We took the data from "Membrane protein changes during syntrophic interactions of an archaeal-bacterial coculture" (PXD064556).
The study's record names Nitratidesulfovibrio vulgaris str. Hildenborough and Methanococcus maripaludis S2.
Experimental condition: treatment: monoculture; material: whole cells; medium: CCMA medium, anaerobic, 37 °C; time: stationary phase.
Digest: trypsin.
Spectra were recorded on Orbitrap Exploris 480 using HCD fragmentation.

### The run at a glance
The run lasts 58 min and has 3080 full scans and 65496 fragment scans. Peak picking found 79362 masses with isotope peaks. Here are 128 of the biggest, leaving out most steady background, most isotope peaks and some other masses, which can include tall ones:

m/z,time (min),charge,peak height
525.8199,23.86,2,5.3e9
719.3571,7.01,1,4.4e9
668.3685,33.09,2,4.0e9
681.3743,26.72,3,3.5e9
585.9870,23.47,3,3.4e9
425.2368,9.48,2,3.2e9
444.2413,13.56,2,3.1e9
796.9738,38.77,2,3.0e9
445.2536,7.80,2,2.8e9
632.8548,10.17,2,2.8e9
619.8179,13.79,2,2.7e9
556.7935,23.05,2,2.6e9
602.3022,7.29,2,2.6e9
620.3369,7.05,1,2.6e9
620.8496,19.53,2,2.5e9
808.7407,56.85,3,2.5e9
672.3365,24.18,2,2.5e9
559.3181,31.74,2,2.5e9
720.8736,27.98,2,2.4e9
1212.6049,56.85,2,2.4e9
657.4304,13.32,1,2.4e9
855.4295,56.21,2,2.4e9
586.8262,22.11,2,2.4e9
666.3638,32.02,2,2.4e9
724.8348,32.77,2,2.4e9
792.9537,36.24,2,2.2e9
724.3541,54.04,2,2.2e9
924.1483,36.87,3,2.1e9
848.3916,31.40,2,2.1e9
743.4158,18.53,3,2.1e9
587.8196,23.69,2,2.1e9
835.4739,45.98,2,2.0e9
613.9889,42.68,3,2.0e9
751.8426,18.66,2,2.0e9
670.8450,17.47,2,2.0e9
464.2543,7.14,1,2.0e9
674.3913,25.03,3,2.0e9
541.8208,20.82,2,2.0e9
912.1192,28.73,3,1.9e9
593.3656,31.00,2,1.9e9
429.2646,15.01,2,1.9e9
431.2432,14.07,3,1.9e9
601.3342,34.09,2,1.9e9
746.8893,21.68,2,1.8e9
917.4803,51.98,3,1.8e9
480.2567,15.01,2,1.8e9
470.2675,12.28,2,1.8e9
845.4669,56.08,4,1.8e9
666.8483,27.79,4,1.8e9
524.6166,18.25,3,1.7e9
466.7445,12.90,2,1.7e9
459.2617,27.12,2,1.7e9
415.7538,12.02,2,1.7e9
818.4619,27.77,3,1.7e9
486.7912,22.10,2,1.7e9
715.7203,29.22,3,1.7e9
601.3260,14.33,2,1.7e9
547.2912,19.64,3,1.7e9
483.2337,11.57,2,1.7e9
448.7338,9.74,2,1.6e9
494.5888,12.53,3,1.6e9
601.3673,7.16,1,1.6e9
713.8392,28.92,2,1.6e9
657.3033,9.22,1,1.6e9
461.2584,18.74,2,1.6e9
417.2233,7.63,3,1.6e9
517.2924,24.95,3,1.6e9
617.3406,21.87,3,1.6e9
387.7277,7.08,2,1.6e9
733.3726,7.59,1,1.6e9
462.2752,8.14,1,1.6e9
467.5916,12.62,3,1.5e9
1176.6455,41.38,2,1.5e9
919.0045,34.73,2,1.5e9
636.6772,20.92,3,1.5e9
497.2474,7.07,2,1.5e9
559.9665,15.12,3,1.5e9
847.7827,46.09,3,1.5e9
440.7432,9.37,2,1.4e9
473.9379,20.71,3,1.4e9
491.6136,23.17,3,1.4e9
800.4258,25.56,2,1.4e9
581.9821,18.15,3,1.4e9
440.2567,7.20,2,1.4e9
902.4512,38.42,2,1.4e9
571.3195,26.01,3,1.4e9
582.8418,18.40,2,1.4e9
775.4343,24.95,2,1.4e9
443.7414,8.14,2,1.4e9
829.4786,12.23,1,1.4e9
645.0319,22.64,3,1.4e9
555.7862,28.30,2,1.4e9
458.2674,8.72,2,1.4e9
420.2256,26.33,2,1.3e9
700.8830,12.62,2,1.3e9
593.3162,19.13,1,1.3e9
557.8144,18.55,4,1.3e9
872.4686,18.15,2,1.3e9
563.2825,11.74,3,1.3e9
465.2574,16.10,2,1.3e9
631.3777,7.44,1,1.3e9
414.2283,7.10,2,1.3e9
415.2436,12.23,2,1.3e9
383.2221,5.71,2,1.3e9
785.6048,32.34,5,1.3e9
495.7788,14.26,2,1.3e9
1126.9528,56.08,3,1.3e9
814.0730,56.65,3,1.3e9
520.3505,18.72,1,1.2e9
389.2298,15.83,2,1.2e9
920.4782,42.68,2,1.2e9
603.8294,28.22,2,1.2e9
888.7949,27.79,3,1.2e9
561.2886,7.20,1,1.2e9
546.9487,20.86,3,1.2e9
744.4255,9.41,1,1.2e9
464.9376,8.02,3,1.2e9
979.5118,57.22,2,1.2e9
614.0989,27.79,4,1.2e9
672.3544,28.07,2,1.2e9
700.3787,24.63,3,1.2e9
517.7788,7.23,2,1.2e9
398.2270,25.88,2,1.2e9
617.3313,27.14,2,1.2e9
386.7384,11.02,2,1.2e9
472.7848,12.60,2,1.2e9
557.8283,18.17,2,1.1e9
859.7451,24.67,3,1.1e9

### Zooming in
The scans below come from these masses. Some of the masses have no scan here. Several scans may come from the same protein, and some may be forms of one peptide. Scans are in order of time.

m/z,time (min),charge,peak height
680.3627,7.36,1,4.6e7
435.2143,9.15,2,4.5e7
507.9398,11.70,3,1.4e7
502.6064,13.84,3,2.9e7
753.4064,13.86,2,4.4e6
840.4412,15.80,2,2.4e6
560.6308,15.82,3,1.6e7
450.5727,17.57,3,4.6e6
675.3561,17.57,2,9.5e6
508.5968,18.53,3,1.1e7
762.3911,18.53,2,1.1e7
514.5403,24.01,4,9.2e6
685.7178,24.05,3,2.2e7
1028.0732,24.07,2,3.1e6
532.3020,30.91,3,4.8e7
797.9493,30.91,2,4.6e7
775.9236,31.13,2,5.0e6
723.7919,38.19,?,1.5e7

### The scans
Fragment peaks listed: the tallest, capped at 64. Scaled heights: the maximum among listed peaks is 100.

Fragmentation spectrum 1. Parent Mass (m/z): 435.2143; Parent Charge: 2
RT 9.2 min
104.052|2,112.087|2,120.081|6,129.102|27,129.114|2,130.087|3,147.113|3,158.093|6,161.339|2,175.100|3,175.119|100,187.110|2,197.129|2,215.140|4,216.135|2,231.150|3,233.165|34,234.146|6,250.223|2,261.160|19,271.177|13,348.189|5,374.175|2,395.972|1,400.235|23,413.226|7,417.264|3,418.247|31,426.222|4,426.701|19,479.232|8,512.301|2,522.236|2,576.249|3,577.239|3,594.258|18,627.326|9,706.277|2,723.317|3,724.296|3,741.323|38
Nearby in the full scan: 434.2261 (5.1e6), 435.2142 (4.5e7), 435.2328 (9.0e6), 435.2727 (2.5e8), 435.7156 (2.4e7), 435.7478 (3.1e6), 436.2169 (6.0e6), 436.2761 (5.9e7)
Plausible peptides:
1. KFDMNSK (0.99)
From: Ribosomal RNA large subunit methyltransferase E (rlmE, Q6LZL8)
Peak identities: y1 +K at 147.113, y2 +S at 234.146, y3 +N at 348.189, y4 +M at 479.232, y5 +D at 594.258, y6 +F at 741.323, b4 at 522.236, b6 +NS at 723.317, y1-H2O at 129.102, y1-NH3 at 130.087, y2-H2O at 216.135, y5-H2O at 576.249, y6-NH3 at 724.296, b3-NH3 at 374.175, p-NH3^2 at 426.701, M immonium at 104.052, F immonium at 120.081

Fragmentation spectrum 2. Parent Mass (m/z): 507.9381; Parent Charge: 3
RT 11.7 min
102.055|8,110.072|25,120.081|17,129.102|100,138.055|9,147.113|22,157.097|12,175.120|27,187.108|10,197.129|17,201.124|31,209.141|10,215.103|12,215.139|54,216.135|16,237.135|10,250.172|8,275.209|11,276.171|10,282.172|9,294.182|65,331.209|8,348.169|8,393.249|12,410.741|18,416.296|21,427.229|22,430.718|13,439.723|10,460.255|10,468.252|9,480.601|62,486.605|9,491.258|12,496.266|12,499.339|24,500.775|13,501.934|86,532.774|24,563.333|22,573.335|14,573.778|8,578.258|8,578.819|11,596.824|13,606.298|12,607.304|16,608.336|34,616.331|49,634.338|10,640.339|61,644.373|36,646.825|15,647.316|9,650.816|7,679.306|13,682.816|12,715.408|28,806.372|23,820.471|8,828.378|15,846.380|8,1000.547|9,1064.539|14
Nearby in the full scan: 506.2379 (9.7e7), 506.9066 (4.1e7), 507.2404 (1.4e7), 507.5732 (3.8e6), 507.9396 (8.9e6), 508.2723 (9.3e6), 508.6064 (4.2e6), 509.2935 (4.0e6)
Plausible peptides:
1. EISKEDSGLM[Oxidation]IKR (0.99)
From: Ribosomal RNA large subunit methyltransferase E (rlmE, Q6LZL8)
Peak identities: y1 +R at 175.120, y3 +IK at 416.296, y4 +M[Oxidation] at 563.333, y4^2 at 282.172, y7 +SGL at 820.471, y7^2 at 410.741, y8^2 +D at 468.252, y9 +E at 1064.539, y9^2 at 532.774, y10^2 +K at 596.824, y11^2 +S at 640.339, y11^3 at 427.229, b8 at 846.380, y4-CH4SO at 499.339, y4-CH4SO^2 at 250.172, y9-CH4SO at 1000.547, y9-CH4SO^2 at 500.775, y11-CH4SO^2 at 608.336, b8-H2O at 828.378, a1 at 102.055, a2 at 215.139, p-CH4SO^3 at 486.605, p-H2O^3 at 501.934

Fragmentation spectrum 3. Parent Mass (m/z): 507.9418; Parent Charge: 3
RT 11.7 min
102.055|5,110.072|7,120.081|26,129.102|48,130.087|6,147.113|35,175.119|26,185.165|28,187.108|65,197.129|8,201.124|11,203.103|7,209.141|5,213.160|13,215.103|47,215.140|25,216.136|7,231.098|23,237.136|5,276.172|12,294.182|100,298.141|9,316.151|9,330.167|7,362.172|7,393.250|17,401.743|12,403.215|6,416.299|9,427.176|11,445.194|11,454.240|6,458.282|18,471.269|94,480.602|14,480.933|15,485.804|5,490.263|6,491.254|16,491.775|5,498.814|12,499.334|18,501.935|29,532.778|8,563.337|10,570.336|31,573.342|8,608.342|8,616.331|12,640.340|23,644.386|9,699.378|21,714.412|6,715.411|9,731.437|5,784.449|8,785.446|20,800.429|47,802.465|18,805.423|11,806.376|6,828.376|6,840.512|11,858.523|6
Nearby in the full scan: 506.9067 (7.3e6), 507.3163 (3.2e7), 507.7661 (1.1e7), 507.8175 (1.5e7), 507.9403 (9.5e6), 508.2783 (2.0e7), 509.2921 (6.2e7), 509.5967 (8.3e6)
The same precursor as scan 2 and at about the same time. Recurring here: that scan's y1, y3, y4, y9^2 and y11^2.
Plausible peptides:
1. EISKEDSGLM[Oxidation]IKR (0.90)
From: Ribosomal RNA large subunit methyltransferase E (rlmE, Q6LZL8)
Peak identities: y1 +R at 175.119, y3 +IK at 416.299, y4 +M[Oxidation] at 563.337, y9^2 at 532.778, y11^2 +SK at 640.340, b3 +EIS at 330.167, y4-CH4SO at 499.334, y7-H2O at 802.465, y11-CH4SO^2 at 608.342, b8-H2O at 828.376, a1 at 102.055, a2 at 215.140, p-H2O^3 at 501.935
Likely co-fragmented peptide: DVTEVPAQR, 2+, precursor 507.77. Ions: b2 at 215.103, b3 at 316.151, b4 at 445.194, y4 at 471.269, y5 at 570.336, y6 at 699.378, y7 at 800.429

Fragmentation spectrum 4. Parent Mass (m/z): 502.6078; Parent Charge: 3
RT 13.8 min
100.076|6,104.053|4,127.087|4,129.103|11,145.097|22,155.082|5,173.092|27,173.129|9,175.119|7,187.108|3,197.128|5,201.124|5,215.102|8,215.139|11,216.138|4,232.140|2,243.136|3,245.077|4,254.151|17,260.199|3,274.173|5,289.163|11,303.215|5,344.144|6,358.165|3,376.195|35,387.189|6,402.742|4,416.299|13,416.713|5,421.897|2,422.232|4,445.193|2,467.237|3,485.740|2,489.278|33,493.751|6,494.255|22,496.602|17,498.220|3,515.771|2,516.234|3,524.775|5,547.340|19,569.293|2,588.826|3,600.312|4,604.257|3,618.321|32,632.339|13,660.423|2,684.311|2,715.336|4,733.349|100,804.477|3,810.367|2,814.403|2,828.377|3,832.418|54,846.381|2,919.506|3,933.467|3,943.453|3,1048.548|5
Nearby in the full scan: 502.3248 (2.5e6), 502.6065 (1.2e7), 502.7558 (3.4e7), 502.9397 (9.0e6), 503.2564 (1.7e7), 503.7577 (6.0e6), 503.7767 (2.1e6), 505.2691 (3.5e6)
Relative to scan 2, the neutral mass is about 15.99 Da lighter. Recurring here: scan 2's b8, y1 and y3. Moved by the same mass, divided by the ion's charge: that scan's y4 to 547.340, y4^2 to 274.173, y7 to 804.477, y7^2 to 402.742, y9 to 1048.548.
Plausible peptides:
1. EISKEDSGLMIKR (0.99)
From: Ribosomal RNA large subunit methyltransferase E (rlmE, Q6LZL8)
Peak identities: y1 +R at 175.119, y2 +K at 303.215, y3 +I at 416.299, y4 +M at 547.340, y4^2 at 274.173, y5 +L at 660.423, y7 +SG at 804.477, y7^2 at 402.742, y8 +D at 919.506, y9 +E at 1048.548, y9^2 at 524.775, y10^2 +K at 588.826, y11^2 +S at 632.339, y11^3 at 421.897, b2 +EI at 243.136, b8 at 846.381, y9-H2O^2 at 515.771, b5-H2O at 569.293, b8-H2O at 828.377, a2 at 215.139, p-H2O^3 at 496.602, M immonium at 104.053

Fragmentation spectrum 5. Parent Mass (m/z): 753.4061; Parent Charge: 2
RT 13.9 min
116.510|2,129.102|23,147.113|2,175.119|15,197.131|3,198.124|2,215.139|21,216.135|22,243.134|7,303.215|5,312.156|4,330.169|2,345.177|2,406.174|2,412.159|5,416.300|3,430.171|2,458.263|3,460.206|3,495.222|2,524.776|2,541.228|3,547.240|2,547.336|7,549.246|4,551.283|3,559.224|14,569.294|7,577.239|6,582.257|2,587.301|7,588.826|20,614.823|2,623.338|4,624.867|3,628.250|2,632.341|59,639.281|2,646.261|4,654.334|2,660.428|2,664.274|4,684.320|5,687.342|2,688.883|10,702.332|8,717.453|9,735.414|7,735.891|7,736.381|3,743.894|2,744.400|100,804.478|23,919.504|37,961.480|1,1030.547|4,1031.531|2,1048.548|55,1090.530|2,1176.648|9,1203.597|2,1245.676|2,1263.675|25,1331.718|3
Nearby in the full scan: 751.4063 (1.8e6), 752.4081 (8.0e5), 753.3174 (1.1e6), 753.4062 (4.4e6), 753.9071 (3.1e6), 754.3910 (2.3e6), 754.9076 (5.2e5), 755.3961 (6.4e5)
Same neutral mass as scan 4, at another charge and at about the same time. Shared peaks include scan 4's y4, y5, y7, y8, y9, y9^2, y10^2 and y11^2.
Plausible peptides:
1. EISKEDSGLMIKR (0.99)
From: Ribosomal RNA large subunit methyltransferase E (rlmE, Q6LZL8)
Peak identities: y1 +R at 175.119, y2 +K at 303.215, y3 +I at 416.300, y4 +M at 547.336, y5 +L at 660.428, y6 +G at 717.453, y7 +S at 804.478, y8 +D at 919.504, y9 +E at 1048.548, y9^2 at 524.776, y10 +K at 1176.648, y10^2 at 588.826, y11 +S at 1263.675, y11^2 at 632.341, y12^2 +I at 688.883, b2 +EI at 243.134, b3 +S at 330.169, b4 +K at 458.263, b5 +E at 587.301, b6 +D at 702.332, b11 at 1203.597, y9-H2O at 1030.547, y9-NH3 at 1031.531, y11-H2O at 1245.676, y11-H2O^2 at 623.338, b3-H2O at 312.156, b5-H2O at 569.294, b6-H2O at 684.320, a2 at 215.139, p-H2O^2 at 744.400, internal-SK-H2O at 198.124, internal-SK at 216.135, internal-SKE at 345.177, internal-SKED at 460.206

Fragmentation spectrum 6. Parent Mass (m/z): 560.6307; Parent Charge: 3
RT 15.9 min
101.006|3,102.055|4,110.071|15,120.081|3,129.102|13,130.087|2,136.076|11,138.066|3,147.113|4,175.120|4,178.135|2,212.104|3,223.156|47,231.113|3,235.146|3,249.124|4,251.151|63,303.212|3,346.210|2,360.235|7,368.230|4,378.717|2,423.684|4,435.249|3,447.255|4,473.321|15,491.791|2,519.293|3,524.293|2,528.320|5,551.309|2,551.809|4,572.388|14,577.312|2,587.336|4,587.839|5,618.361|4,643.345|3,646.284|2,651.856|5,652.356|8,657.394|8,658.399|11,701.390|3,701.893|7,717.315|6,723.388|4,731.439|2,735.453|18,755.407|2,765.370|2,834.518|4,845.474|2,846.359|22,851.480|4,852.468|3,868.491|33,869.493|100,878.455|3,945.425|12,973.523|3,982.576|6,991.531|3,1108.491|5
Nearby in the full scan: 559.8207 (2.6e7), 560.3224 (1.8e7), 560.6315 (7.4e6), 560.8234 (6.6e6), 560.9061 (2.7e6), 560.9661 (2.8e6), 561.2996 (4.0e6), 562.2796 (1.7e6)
Plausible peptides:
1. ASRDESAEVYVIGKR (0.99)
From: Ribosomal RNA large subunit methyltransferase E (rlmE, Q6LZL8)
Peak identities: y1 +R at 175.120, y2 +K at 303.212, y3 +G at 360.235, y4 +I at 473.321, y5 +V at 572.388, y6 +Y at 735.453, y6^2 at 368.230, y7 +V at 834.518, b6 at 646.284, b7 +A at 717.315, b8 +E at 846.359, b8^2 at 423.684, b9 +V at 945.425, b10 +Y at 1108.491, E immonium at 102.055, Y immonium at 136.076
Likely co-fragmented peptide: HLPNPLTAQK, 2+, precursor 559.82. Ions: y1 at 147.113, b2 at 251.151, y3 at 346.210, y4 at 447.255, y6 at 657.394, y8 at 868.491

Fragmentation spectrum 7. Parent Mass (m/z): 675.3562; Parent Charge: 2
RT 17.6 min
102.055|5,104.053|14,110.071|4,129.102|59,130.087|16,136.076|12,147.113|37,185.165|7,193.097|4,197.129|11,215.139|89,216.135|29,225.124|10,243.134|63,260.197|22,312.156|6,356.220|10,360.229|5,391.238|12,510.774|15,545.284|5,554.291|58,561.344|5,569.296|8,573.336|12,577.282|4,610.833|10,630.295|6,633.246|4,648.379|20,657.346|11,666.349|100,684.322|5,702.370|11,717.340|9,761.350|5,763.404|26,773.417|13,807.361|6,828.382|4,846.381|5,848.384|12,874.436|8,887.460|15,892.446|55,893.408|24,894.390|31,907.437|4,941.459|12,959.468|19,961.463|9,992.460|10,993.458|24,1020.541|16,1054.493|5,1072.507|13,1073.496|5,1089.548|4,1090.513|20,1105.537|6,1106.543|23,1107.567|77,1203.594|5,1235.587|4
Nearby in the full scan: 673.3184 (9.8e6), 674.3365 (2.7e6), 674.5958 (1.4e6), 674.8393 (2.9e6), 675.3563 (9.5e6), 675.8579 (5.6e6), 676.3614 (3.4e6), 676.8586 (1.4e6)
Against scan 5, the neutral mass is about 156.10 Da lighter. Recurring here: that scan's b2 and b11. Moved by the same mass: scan 5's y2 to 147.113 (y1 here), y3 to 260.197 (y2 here), y4 to 391.238 (y3 here), y6 to 561.344 (y5 here), y7 to 648.379 (y6 here).
Plausible peptides:
1. EISKEDSGLMIK (0.99)
From: Ribosomal RNA large subunit methyltransferase E (rlmE, Q6LZL8)
Peak identities: y1 +K at 147.113, y2 +I at 260.197, y3 +M at 391.238, y5 +GL at 561.344, y6 +S at 648.379, y7 +D at 763.404, y8 +E at 892.446, y9 +K at 1020.541, y9^2 at 510.774, y10 +S at 1107.567, y10^2 at 554.291, y11^2 +I at 610.833, b2 +EI at 243.134, b8 at 846.381, b9 +L at 959.468, b10 +M at 1090.513, b11 +I at 1203.594, y1-H2O at 129.102, y1-NH3 at 130.087, y8-H2O at 874.436, y10-H2O^2 at 545.284, b2-H2O at 225.124, b3-H2O at 312.156, b5-H2O at 569.296, b6-H2O at 684.322, b8-H2O at 828.382, b9-H2O at 941.459, b10-H2O at 1072.507, a1 at 102.055, a2 at 215.139, p-H2O^2 at 666.349, internal-SK at 216.135, M immonium at 104.053
Likely co-fragmented peptide: IEIVSNDSDVEK, 2+, precursor 674.34. Ions: b3 at 356.220, y5 at 577.282, y9 at 992.460, y10 at 1105.537

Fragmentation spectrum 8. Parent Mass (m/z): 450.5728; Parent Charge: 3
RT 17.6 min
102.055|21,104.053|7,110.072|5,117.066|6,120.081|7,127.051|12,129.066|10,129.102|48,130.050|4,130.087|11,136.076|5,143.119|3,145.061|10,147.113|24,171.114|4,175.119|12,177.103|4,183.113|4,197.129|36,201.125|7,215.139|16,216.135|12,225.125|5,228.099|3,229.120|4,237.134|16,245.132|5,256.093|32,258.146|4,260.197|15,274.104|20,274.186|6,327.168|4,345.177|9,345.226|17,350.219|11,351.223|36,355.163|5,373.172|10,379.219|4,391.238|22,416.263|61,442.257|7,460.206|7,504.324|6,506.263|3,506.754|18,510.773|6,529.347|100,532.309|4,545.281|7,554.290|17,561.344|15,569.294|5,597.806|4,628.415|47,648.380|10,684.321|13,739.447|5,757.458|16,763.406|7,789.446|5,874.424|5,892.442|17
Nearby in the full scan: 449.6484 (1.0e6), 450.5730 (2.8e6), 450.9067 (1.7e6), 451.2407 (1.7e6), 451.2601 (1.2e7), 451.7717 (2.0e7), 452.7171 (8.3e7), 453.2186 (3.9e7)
Same neutral mass as scan 7, in a different charge state and at about the same time. Recurring here: that scan's y2, y3, y5, y6, y7, y8, y9^2 and y10^2.
Plausible peptides:
1. EISKEDSGLMIK (0.99)
From: Ribosomal RNA large subunit methyltransferase E (rlmE, Q6LZL8)
Peak identities: y1 +K at 147.113, y2 +I at 260.197, y3 +M at 391.238, y4 +L at 504.324, y5 +G at 561.344, y6 +S at 648.380, y7 +D at 763.406, y8 +E at 892.442, y9^2 +K at 510.773, y10^2 +S at 554.290, y1-H2O at 129.102, y1-NH3 at 130.087, y8-H2O at 874.424, y10-H2O^2 at 545.281, b2-H2O at 225.125, b5-H2O at 569.294, b6-H2O at 684.321, a1 at 102.055, a2 at 215.139, internal-SGL at 258.146, internal-SKE-H2O at 327.168, internal-SKE at 345.177, internal-SKED at 460.206, M immonium at 104.053
Likely co-fragmented peptide: GSEVLAAVR, 2+, precursor 451.26. Ions: b2 at 145.061, y1 at 175.119, b3 at 274.104, y2 at 274.186, y3 at 345.226, b4 at 373.172, y4 at 416.263, y5 at 529.347, y6 at 628.415, y7 at 757.458

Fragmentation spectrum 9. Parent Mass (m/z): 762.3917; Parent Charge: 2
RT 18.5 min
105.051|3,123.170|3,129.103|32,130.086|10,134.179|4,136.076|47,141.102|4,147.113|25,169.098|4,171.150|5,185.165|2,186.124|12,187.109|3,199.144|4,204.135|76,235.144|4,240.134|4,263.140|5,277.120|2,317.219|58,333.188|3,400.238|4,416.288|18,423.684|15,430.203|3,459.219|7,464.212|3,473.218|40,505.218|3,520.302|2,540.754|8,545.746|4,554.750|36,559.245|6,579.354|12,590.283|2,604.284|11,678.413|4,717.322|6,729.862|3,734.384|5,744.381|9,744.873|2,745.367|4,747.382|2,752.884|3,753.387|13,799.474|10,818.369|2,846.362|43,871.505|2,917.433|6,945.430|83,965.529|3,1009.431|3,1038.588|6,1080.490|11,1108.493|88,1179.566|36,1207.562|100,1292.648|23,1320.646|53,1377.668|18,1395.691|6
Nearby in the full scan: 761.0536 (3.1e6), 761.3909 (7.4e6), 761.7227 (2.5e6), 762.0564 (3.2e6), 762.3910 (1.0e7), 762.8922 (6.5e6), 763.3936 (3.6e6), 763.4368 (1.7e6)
Relative to scan 6, this peptide measures about 156.10 Da lighter. Shared peaks include that scan's b7, b8, b8^2, b9 and b10. Shifted by that mass: that scan's y2 to 147.113 (y1 here), y3 to 204.135 (y2 here), y4 to 317.219 (y3 here), y5 to 416.288 (y4 here), y6 to 579.354 (y5 here).
Plausible peptides:
1. ASRDESAEVYVIGK (0.99)
From: Ribosomal RNA large subunit methyltransferase E (rlmE, Q6LZL8)
Peak identities: y1 +K at 147.113, y2 +G at 204.135, y3 +I at 317.219, y4 +V at 416.288, y5 +Y at 579.354, y6 +V at 678.413, y9 +SAE at 965.529, b4 at 430.203, b5 +E at 559.245, b7 +SA at 717.322, b8 +E at 846.362, b8^2 at 423.684, b9 +V at 945.430, b9^2 at 473.218, b10 +Y at 1108.493, b10^2 at 554.750, b11 +V at 1207.562, b11^2 at 604.284, b12 +I at 1320.646, b13 +G at 1377.668, y1-H2O at 129.103, y1-NH3 at 130.086, y2-H2O at 186.124, y2-NH3 at 187.109, b9-H2O^2 at 464.212, b10-H2O^2 at 545.746, a8 at 818.369, a9 at 917.433, a11 at 1179.566, a12 at 1292.648, p-H2O^2 at 753.387, internal-VY-CO at 235.144, internal-VY at 263.140, Y immonium at 136.076

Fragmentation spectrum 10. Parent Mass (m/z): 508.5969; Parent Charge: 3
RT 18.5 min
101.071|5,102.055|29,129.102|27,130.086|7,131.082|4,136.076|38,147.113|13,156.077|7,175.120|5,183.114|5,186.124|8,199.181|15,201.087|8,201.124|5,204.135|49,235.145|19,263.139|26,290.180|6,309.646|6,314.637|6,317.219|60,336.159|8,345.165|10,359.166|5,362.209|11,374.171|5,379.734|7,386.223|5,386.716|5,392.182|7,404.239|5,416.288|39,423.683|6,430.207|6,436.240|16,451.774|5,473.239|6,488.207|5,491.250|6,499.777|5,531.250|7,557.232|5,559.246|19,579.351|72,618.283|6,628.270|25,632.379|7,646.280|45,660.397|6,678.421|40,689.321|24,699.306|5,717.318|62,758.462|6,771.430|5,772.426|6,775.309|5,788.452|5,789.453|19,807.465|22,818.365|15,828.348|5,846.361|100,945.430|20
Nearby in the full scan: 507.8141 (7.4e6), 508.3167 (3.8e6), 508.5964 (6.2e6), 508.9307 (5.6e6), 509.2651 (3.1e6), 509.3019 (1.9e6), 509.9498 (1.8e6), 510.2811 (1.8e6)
Same neutral mass as scan 9, at another charge and at about the same time. The peaks in common include that scan's b8^2, b9, y1, y2, y3, y4, y5 and y6.
Plausible peptides:
1. ASRDESAEVYVIGK (0.99)
From: Ribosomal RNA large subunit methyltransferase E (rlmE, Q6LZL8)
Peak identities: y1 +K at 147.113, y2 +G at 204.135, y3 +I at 317.219, y4 +V at 416.288, y5 +Y at 579.351, y5^2 at 290.180, y6 +V at 678.421, y7 +E at 807.465, y7^2 at 404.239, b4 at 430.207, b5 +E at 559.246, b6 +S at 646.280, b7 +A at 717.318, b7^2 at 359.166, b8 +E at 846.361, b8^2 at 423.683, b9 +V at 945.430, y1-H2O at 129.102, y1-NH3 at 130.086, y2-H2O at 186.124, y7-H2O at 789.453, b6-H2O at 628.270, b6-H2O^2 at 314.637, b7-H2O at 699.306, b8-H2O at 828.348, a2 at 131.082, a5 at 531.250, a6 at 618.283, a7 at 689.321, a8 at 818.365, internal-AE at 201.087, internal-VY-CO at 235.145, internal-VY at 263.139, internal-VYV at 362.209, internal-EVY-H2O at 374.171, internal-EVY at 392.182, internal-SRDE at 488.207, internal-EVYV at 491.250, E immonium at 102.055, Y immonium at 136.076

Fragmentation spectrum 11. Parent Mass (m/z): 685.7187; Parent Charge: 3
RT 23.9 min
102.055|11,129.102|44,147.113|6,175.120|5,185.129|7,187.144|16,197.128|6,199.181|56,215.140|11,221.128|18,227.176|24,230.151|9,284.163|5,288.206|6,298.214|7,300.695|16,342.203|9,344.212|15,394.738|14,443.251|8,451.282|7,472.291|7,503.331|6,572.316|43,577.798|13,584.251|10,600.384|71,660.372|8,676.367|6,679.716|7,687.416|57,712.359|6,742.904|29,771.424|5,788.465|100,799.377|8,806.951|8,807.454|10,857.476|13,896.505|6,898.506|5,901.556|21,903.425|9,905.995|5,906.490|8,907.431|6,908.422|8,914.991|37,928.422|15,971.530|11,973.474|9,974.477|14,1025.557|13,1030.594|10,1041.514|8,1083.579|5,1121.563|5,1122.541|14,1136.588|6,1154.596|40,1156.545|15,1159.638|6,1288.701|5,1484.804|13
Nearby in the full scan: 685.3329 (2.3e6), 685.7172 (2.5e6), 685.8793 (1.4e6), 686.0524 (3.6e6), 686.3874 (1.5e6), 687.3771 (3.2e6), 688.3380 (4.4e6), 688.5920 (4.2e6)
Plausible peptides:
1. LLDTKPVEEEITSPSLRK (0.99)
From: Ribosomal RNA large subunit methyltransferase E (rlmE, Q6LZL8)
Peak identities: y1 +K at 147.113, y4 +SLR at 503.331, y5 +P at 600.384, y5^2 at 300.695, y6 +S at 687.416, y6^2 at 344.212, y7 +T at 788.465, y7^2 at 394.738, y8 +I at 901.556, y8^2 at 451.282, y9 +E at 1030.594, y10 +E at 1159.638, y13 +PVE at 1484.804, y13^2 at 742.904, y14^2 +K at 806.951, y15^2 +T at 857.476, y16^2 +D at 914.991, y17^2 +L at 971.530, b2 +LL at 227.176, b3 +D at 342.203, b4 +T at 443.251, b8 at 896.505, b9 +E at 1025.557, b10 +E at 1154.596, b10^2 at 577.798, y1-H2O at 129.102, b10-H2O at 1136.588, a2 at 199.181, p-H2O^3 at 679.716, internal-IT-CO at 187.144, internal-PV at 197.128, internal-IT at 215.140, internal-TK at 230.151, E immonium at 102.055, y14^2 M+1 at 807.454

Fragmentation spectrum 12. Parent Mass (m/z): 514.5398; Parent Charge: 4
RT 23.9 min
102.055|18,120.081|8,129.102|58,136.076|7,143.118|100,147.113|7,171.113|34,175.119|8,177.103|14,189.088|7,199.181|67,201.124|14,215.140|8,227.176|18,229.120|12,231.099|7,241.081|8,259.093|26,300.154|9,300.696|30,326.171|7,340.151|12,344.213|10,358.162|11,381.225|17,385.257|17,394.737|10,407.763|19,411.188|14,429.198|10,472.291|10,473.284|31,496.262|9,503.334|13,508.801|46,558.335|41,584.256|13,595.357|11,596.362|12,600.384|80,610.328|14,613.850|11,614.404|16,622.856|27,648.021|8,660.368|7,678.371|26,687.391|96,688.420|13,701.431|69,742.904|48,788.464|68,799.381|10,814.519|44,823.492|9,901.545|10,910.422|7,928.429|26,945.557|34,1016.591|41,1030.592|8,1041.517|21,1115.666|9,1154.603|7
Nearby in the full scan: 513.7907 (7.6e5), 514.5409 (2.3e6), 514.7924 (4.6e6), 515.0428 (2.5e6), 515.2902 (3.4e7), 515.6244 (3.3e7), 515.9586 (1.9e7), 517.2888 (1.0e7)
Same neutral mass as scan 11, at another charge and at about the same time. The peaks in common include that scan's y5, y5^2, y6^2, y7, y7^2, y8, y9 and y13^2.
Plausible peptides:
1. LLDTKPVEEEITSPSLRK (0.99)
From: Ribosomal RNA large subunit methyltransferase E (rlmE, Q6LZL8)
Peak identities: y1 +K at 147.113, y4 +SLR at 503.334, y5 +P at 600.384, y5^2 at 300.696, y6^2 +S at 344.213, y7 +T at 788.464, y7^2 at 394.737, y8 +I at 901.545, y9 +E at 1030.592, y13^2 at 742.904, y16^3 +DTK at 610.328, y17^3 +L at 648.021, b2 +LL at 227.176, b10 at 1154.603, y1-H2O at 129.102, a2 at 199.181, internal-PVE at 326.171, internal-VEE-H2O at 340.151, internal-VEE at 358.162, internal-PVEEE at 584.256, E immonium at 102.055
Likely co-fragmented peptide: AVEEVAMISTKPLR, 3+, precursor 515.29. Ions: b2 at 171.113, y1 at 175.119, b3 at 300.154, y3 at 385.257, b4 at 429.198, y5 at 614.404, y6 at 701.431, y7 at 814.519, y8 at 945.557, y9 at 1016.591, y10 at 1115.666

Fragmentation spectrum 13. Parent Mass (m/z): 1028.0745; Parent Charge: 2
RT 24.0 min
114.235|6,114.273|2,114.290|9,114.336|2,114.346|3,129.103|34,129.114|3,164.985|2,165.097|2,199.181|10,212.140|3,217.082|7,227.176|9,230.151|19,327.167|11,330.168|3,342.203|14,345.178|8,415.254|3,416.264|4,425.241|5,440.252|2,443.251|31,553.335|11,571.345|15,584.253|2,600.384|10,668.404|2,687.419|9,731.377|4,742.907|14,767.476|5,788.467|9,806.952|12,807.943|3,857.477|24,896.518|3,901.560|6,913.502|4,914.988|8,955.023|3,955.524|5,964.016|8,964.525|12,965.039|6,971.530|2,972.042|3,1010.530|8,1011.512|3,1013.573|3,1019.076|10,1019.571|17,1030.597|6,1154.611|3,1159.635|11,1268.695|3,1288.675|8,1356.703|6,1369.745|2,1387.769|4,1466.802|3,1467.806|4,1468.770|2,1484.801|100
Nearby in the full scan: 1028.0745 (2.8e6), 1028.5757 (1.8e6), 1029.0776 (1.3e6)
The same neutral mass as scan 11, in a different charge state and at about the same time. Recurring here: scan 11's y9, y10, y13, y13^2, y14^2, y15^2, y16^2 and y17^2.
Plausible peptides:
1. LLDTKPVEEEITSPSLRK (0.99)
From: Ribosomal RNA large subunit methyltransferase E (rlmE, Q6LZL8)
Peak identities: y5 at 600.384, y6 +S at 687.419, y7 +T at 788.467, y8 +I at 901.560, y9 +E at 1030.597, y10 +E at 1159.635, y11 +E at 1288.675, y12 +V at 1387.769, y13 +P at 1484.801, y13^2 at 742.907, y14^2 +K at 806.952, y15^2 +T at 857.477, y16^2 +D at 914.988, y17^2 +L at 971.530, b2 +LL at 227.176, b3 +D at 342.203, b4 +T at 443.251, b5 +K at 571.345, b6 +P at 668.404, b7 +V at 767.476, b8 +E at 896.518, b10 +EE at 1154.611, b17^2 at 955.023, y1-H2O at 129.103, y9-NH3 at 1013.573, y12-H2O at 1369.745, y13-H2O at 1466.802, y13-NH3 at 1467.806, b4-H2O at 425.241, b5-H2O at 553.335, a2 at 199.181, a4 at 415.254, p-H2O^2 at 1019.076, p-NH3^2 at 1019.571, internal-TK-H2O at 212.140, internal-DT at 217.082, internal-TK at 230.151, internal-DTK-H2O at 327.167, internal-LDT at 330.168, internal-DTK at 345.178, R immonium at 129.114, b17^2 M+1 at 955.524

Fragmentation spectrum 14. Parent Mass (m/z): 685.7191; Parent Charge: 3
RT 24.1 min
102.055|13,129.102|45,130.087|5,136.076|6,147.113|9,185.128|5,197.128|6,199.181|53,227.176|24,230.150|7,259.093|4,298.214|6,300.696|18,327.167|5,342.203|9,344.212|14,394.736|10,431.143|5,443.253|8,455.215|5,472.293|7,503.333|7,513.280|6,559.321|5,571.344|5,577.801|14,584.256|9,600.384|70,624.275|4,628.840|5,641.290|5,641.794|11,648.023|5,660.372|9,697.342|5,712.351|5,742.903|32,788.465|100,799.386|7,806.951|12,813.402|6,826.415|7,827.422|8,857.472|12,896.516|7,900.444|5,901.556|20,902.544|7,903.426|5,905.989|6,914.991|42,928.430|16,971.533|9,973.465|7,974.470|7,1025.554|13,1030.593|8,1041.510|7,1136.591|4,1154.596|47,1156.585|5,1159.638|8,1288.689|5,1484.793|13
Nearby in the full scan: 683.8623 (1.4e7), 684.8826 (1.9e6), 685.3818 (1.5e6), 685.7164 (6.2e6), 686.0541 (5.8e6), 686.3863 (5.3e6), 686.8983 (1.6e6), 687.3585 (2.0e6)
Same neutral mass as scan 13, in a different charge state and at about the same time. Recurring here: scan 13's y10, y11, y13, y13^2, y14^2, y15^2, y16^2 and y17^2.
Plausible peptides:
1. LLDTKPVEEEITSPSLRK (0.99)
From: Ribosomal RNA large subunit methyltransferase E (rlmE, Q6LZL8)
Peak identities: y1 +K at 147.113, y4 +SLR at 503.333, y5 +P at 600.384, y5^2 at 300.696, y6^2 +S at 344.212, y7 +T at 788.465, y7^2 at 394.736, y8 +I at 901.556, y9 +E at 1030.593, y10 +E at 1159.638, y11 +E at 1288.689, y13 +PV at 1484.793, y13^2 at 742.903, y14^2 +K at 806.951, y15^2 +T at 857.472, y16^2 +D at 914.991, y17^2 +L at 971.533, y17^3 at 648.023, b2 +LL at 227.176, b3 +D at 342.203, b4 +T at 443.253, b5 +K at 571.344, b8 +PVE at 896.516, b9 +E at 1025.554, b9^2 at 513.280, b10 +E at 1154.596, b10^2 at 577.801, y1-H2O at 129.102, y1-NH3 at 130.087, y16-H2O^2 at 905.989, b10-H2O at 1136.591, a2 at 199.181, internal-PV at 197.128, internal-TK at 230.150, internal-EE at 259.093, internal-PVEE at 455.215, internal-PVEEE at 584.256, internal-PVEEEI at 697.342, E immonium at 102.055

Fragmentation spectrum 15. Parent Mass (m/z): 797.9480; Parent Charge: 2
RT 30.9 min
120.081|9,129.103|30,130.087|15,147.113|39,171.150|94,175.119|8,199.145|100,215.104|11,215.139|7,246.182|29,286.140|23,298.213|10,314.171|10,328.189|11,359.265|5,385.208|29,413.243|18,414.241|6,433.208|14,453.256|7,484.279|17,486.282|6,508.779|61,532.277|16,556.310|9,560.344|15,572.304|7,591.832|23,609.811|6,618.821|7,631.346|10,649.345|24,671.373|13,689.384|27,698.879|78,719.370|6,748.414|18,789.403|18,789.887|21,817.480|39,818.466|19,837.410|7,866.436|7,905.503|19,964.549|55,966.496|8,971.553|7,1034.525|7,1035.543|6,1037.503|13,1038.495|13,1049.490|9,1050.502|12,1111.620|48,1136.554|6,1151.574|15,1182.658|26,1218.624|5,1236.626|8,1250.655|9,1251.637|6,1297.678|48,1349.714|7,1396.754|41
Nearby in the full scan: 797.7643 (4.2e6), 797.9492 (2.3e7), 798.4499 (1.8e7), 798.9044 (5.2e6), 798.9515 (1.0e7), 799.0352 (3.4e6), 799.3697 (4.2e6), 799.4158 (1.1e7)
Plausible peptides:
1. VVVDAFFKENSLVK (0.99)
From: DNA-directed RNA polymerase (rpoB2, Q6LXJ0)
Peak identities: y1 +K at 147.113, y2 +V at 246.182, y3 +L at 359.265, y5 +NS at 560.344, y6 +E at 689.384, y7 +K at 817.480, y8 +F at 964.549, y9 +F at 1111.620, y9^2 at 556.310, y10 +A at 1182.658, y10^2 at 591.832, y11 +D at 1297.678, y11^2 at 649.345, y12 +V at 1396.754, y12^2 at 698.879, y13^2 +V at 748.414, b2 +VV at 199.145, b3 +V at 298.213, b4 +D at 413.243, b5 +A at 484.279, b6 +F at 631.346, b11 at 1236.626, b11^2 at 618.821, b12 +L at 1349.714, y1-H2O at 129.103, y1-NH3 at 130.087, y6-H2O at 671.373, b11-H2O at 1218.624, b11-H2O^2 at 609.811, a2 at 171.150, internal-VD at 215.104, internal-VDA at 286.140, internal-VVD at 314.171, internal-VVDA at 385.208, internal-VDAF at 433.208, F immonium at 120.081

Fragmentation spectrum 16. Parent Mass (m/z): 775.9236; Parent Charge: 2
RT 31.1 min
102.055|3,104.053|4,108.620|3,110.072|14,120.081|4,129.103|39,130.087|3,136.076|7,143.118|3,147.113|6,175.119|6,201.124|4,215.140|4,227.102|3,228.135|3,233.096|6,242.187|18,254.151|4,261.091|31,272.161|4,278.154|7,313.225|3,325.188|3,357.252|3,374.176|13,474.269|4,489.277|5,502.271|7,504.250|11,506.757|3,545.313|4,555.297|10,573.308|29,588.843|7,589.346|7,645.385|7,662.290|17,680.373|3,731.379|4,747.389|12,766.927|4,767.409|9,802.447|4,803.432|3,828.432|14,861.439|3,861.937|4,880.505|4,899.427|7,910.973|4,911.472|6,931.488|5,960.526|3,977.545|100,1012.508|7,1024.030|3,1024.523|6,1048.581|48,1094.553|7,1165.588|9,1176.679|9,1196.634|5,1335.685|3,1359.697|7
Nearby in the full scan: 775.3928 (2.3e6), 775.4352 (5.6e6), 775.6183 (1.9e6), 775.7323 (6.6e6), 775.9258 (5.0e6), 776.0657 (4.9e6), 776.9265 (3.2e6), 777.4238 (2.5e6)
Plausible peptides: unknown
Part of the spectrum fits: MELKAPLSFSSALR, 2+, precursor 775.44. Ions: y1 at 175.119, b2 at 261.091, b3 at 374.176, b4 at 502.271, b5 at 573.308, y6 at 680.373, y7 at 767.409, y9 at 977.545, y10 at 1048.581, y11 at 1176.679

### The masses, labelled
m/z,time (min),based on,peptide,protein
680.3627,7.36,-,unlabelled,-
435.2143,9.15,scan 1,KFDMNSK,rlmE
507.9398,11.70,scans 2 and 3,EISKEDSGLM[Oxidation]IKR,rlmE
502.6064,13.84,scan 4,EISKEDSGLMIKR,rlmE
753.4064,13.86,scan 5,EISKEDSGLMIKR,rlmE
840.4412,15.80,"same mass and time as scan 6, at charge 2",ASRDESAEVYVIGKR,rlmE
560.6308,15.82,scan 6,ASRDESAEVYVIGKR,rlmE
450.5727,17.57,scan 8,EISKEDSGLMIK,rlmE
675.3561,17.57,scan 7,EISKEDSGLMIK,rlmE
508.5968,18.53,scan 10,ASRDESAEVYVIGK,rlmE
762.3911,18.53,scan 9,ASRDESAEVYVIGK,rlmE
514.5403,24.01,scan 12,LLDTKPVEEEITSPSLRK,rlmE
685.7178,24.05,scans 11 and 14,LLDTKPVEEEITSPSLRK,rlmE
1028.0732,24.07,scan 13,LLDTKPVEEEITSPSLRK,rlmE
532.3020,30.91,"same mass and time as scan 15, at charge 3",VVVDAFFKENSLVK,rpoB2
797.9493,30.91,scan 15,VVVDAFFKENSLVK,rpoB2
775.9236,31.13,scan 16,unlabelled,-
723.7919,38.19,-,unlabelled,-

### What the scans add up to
- Scans 1, 2, 3, 4, 5, 6, 7, 8, 9, 10, 11, 12, 13 and 14: 6 peptides of Ribosomal RNA large subunit methyltransferase E (rlmE, Q6LZL8). These scans cover residues 188-202, 207-213 and 219-249 of its 258 residues.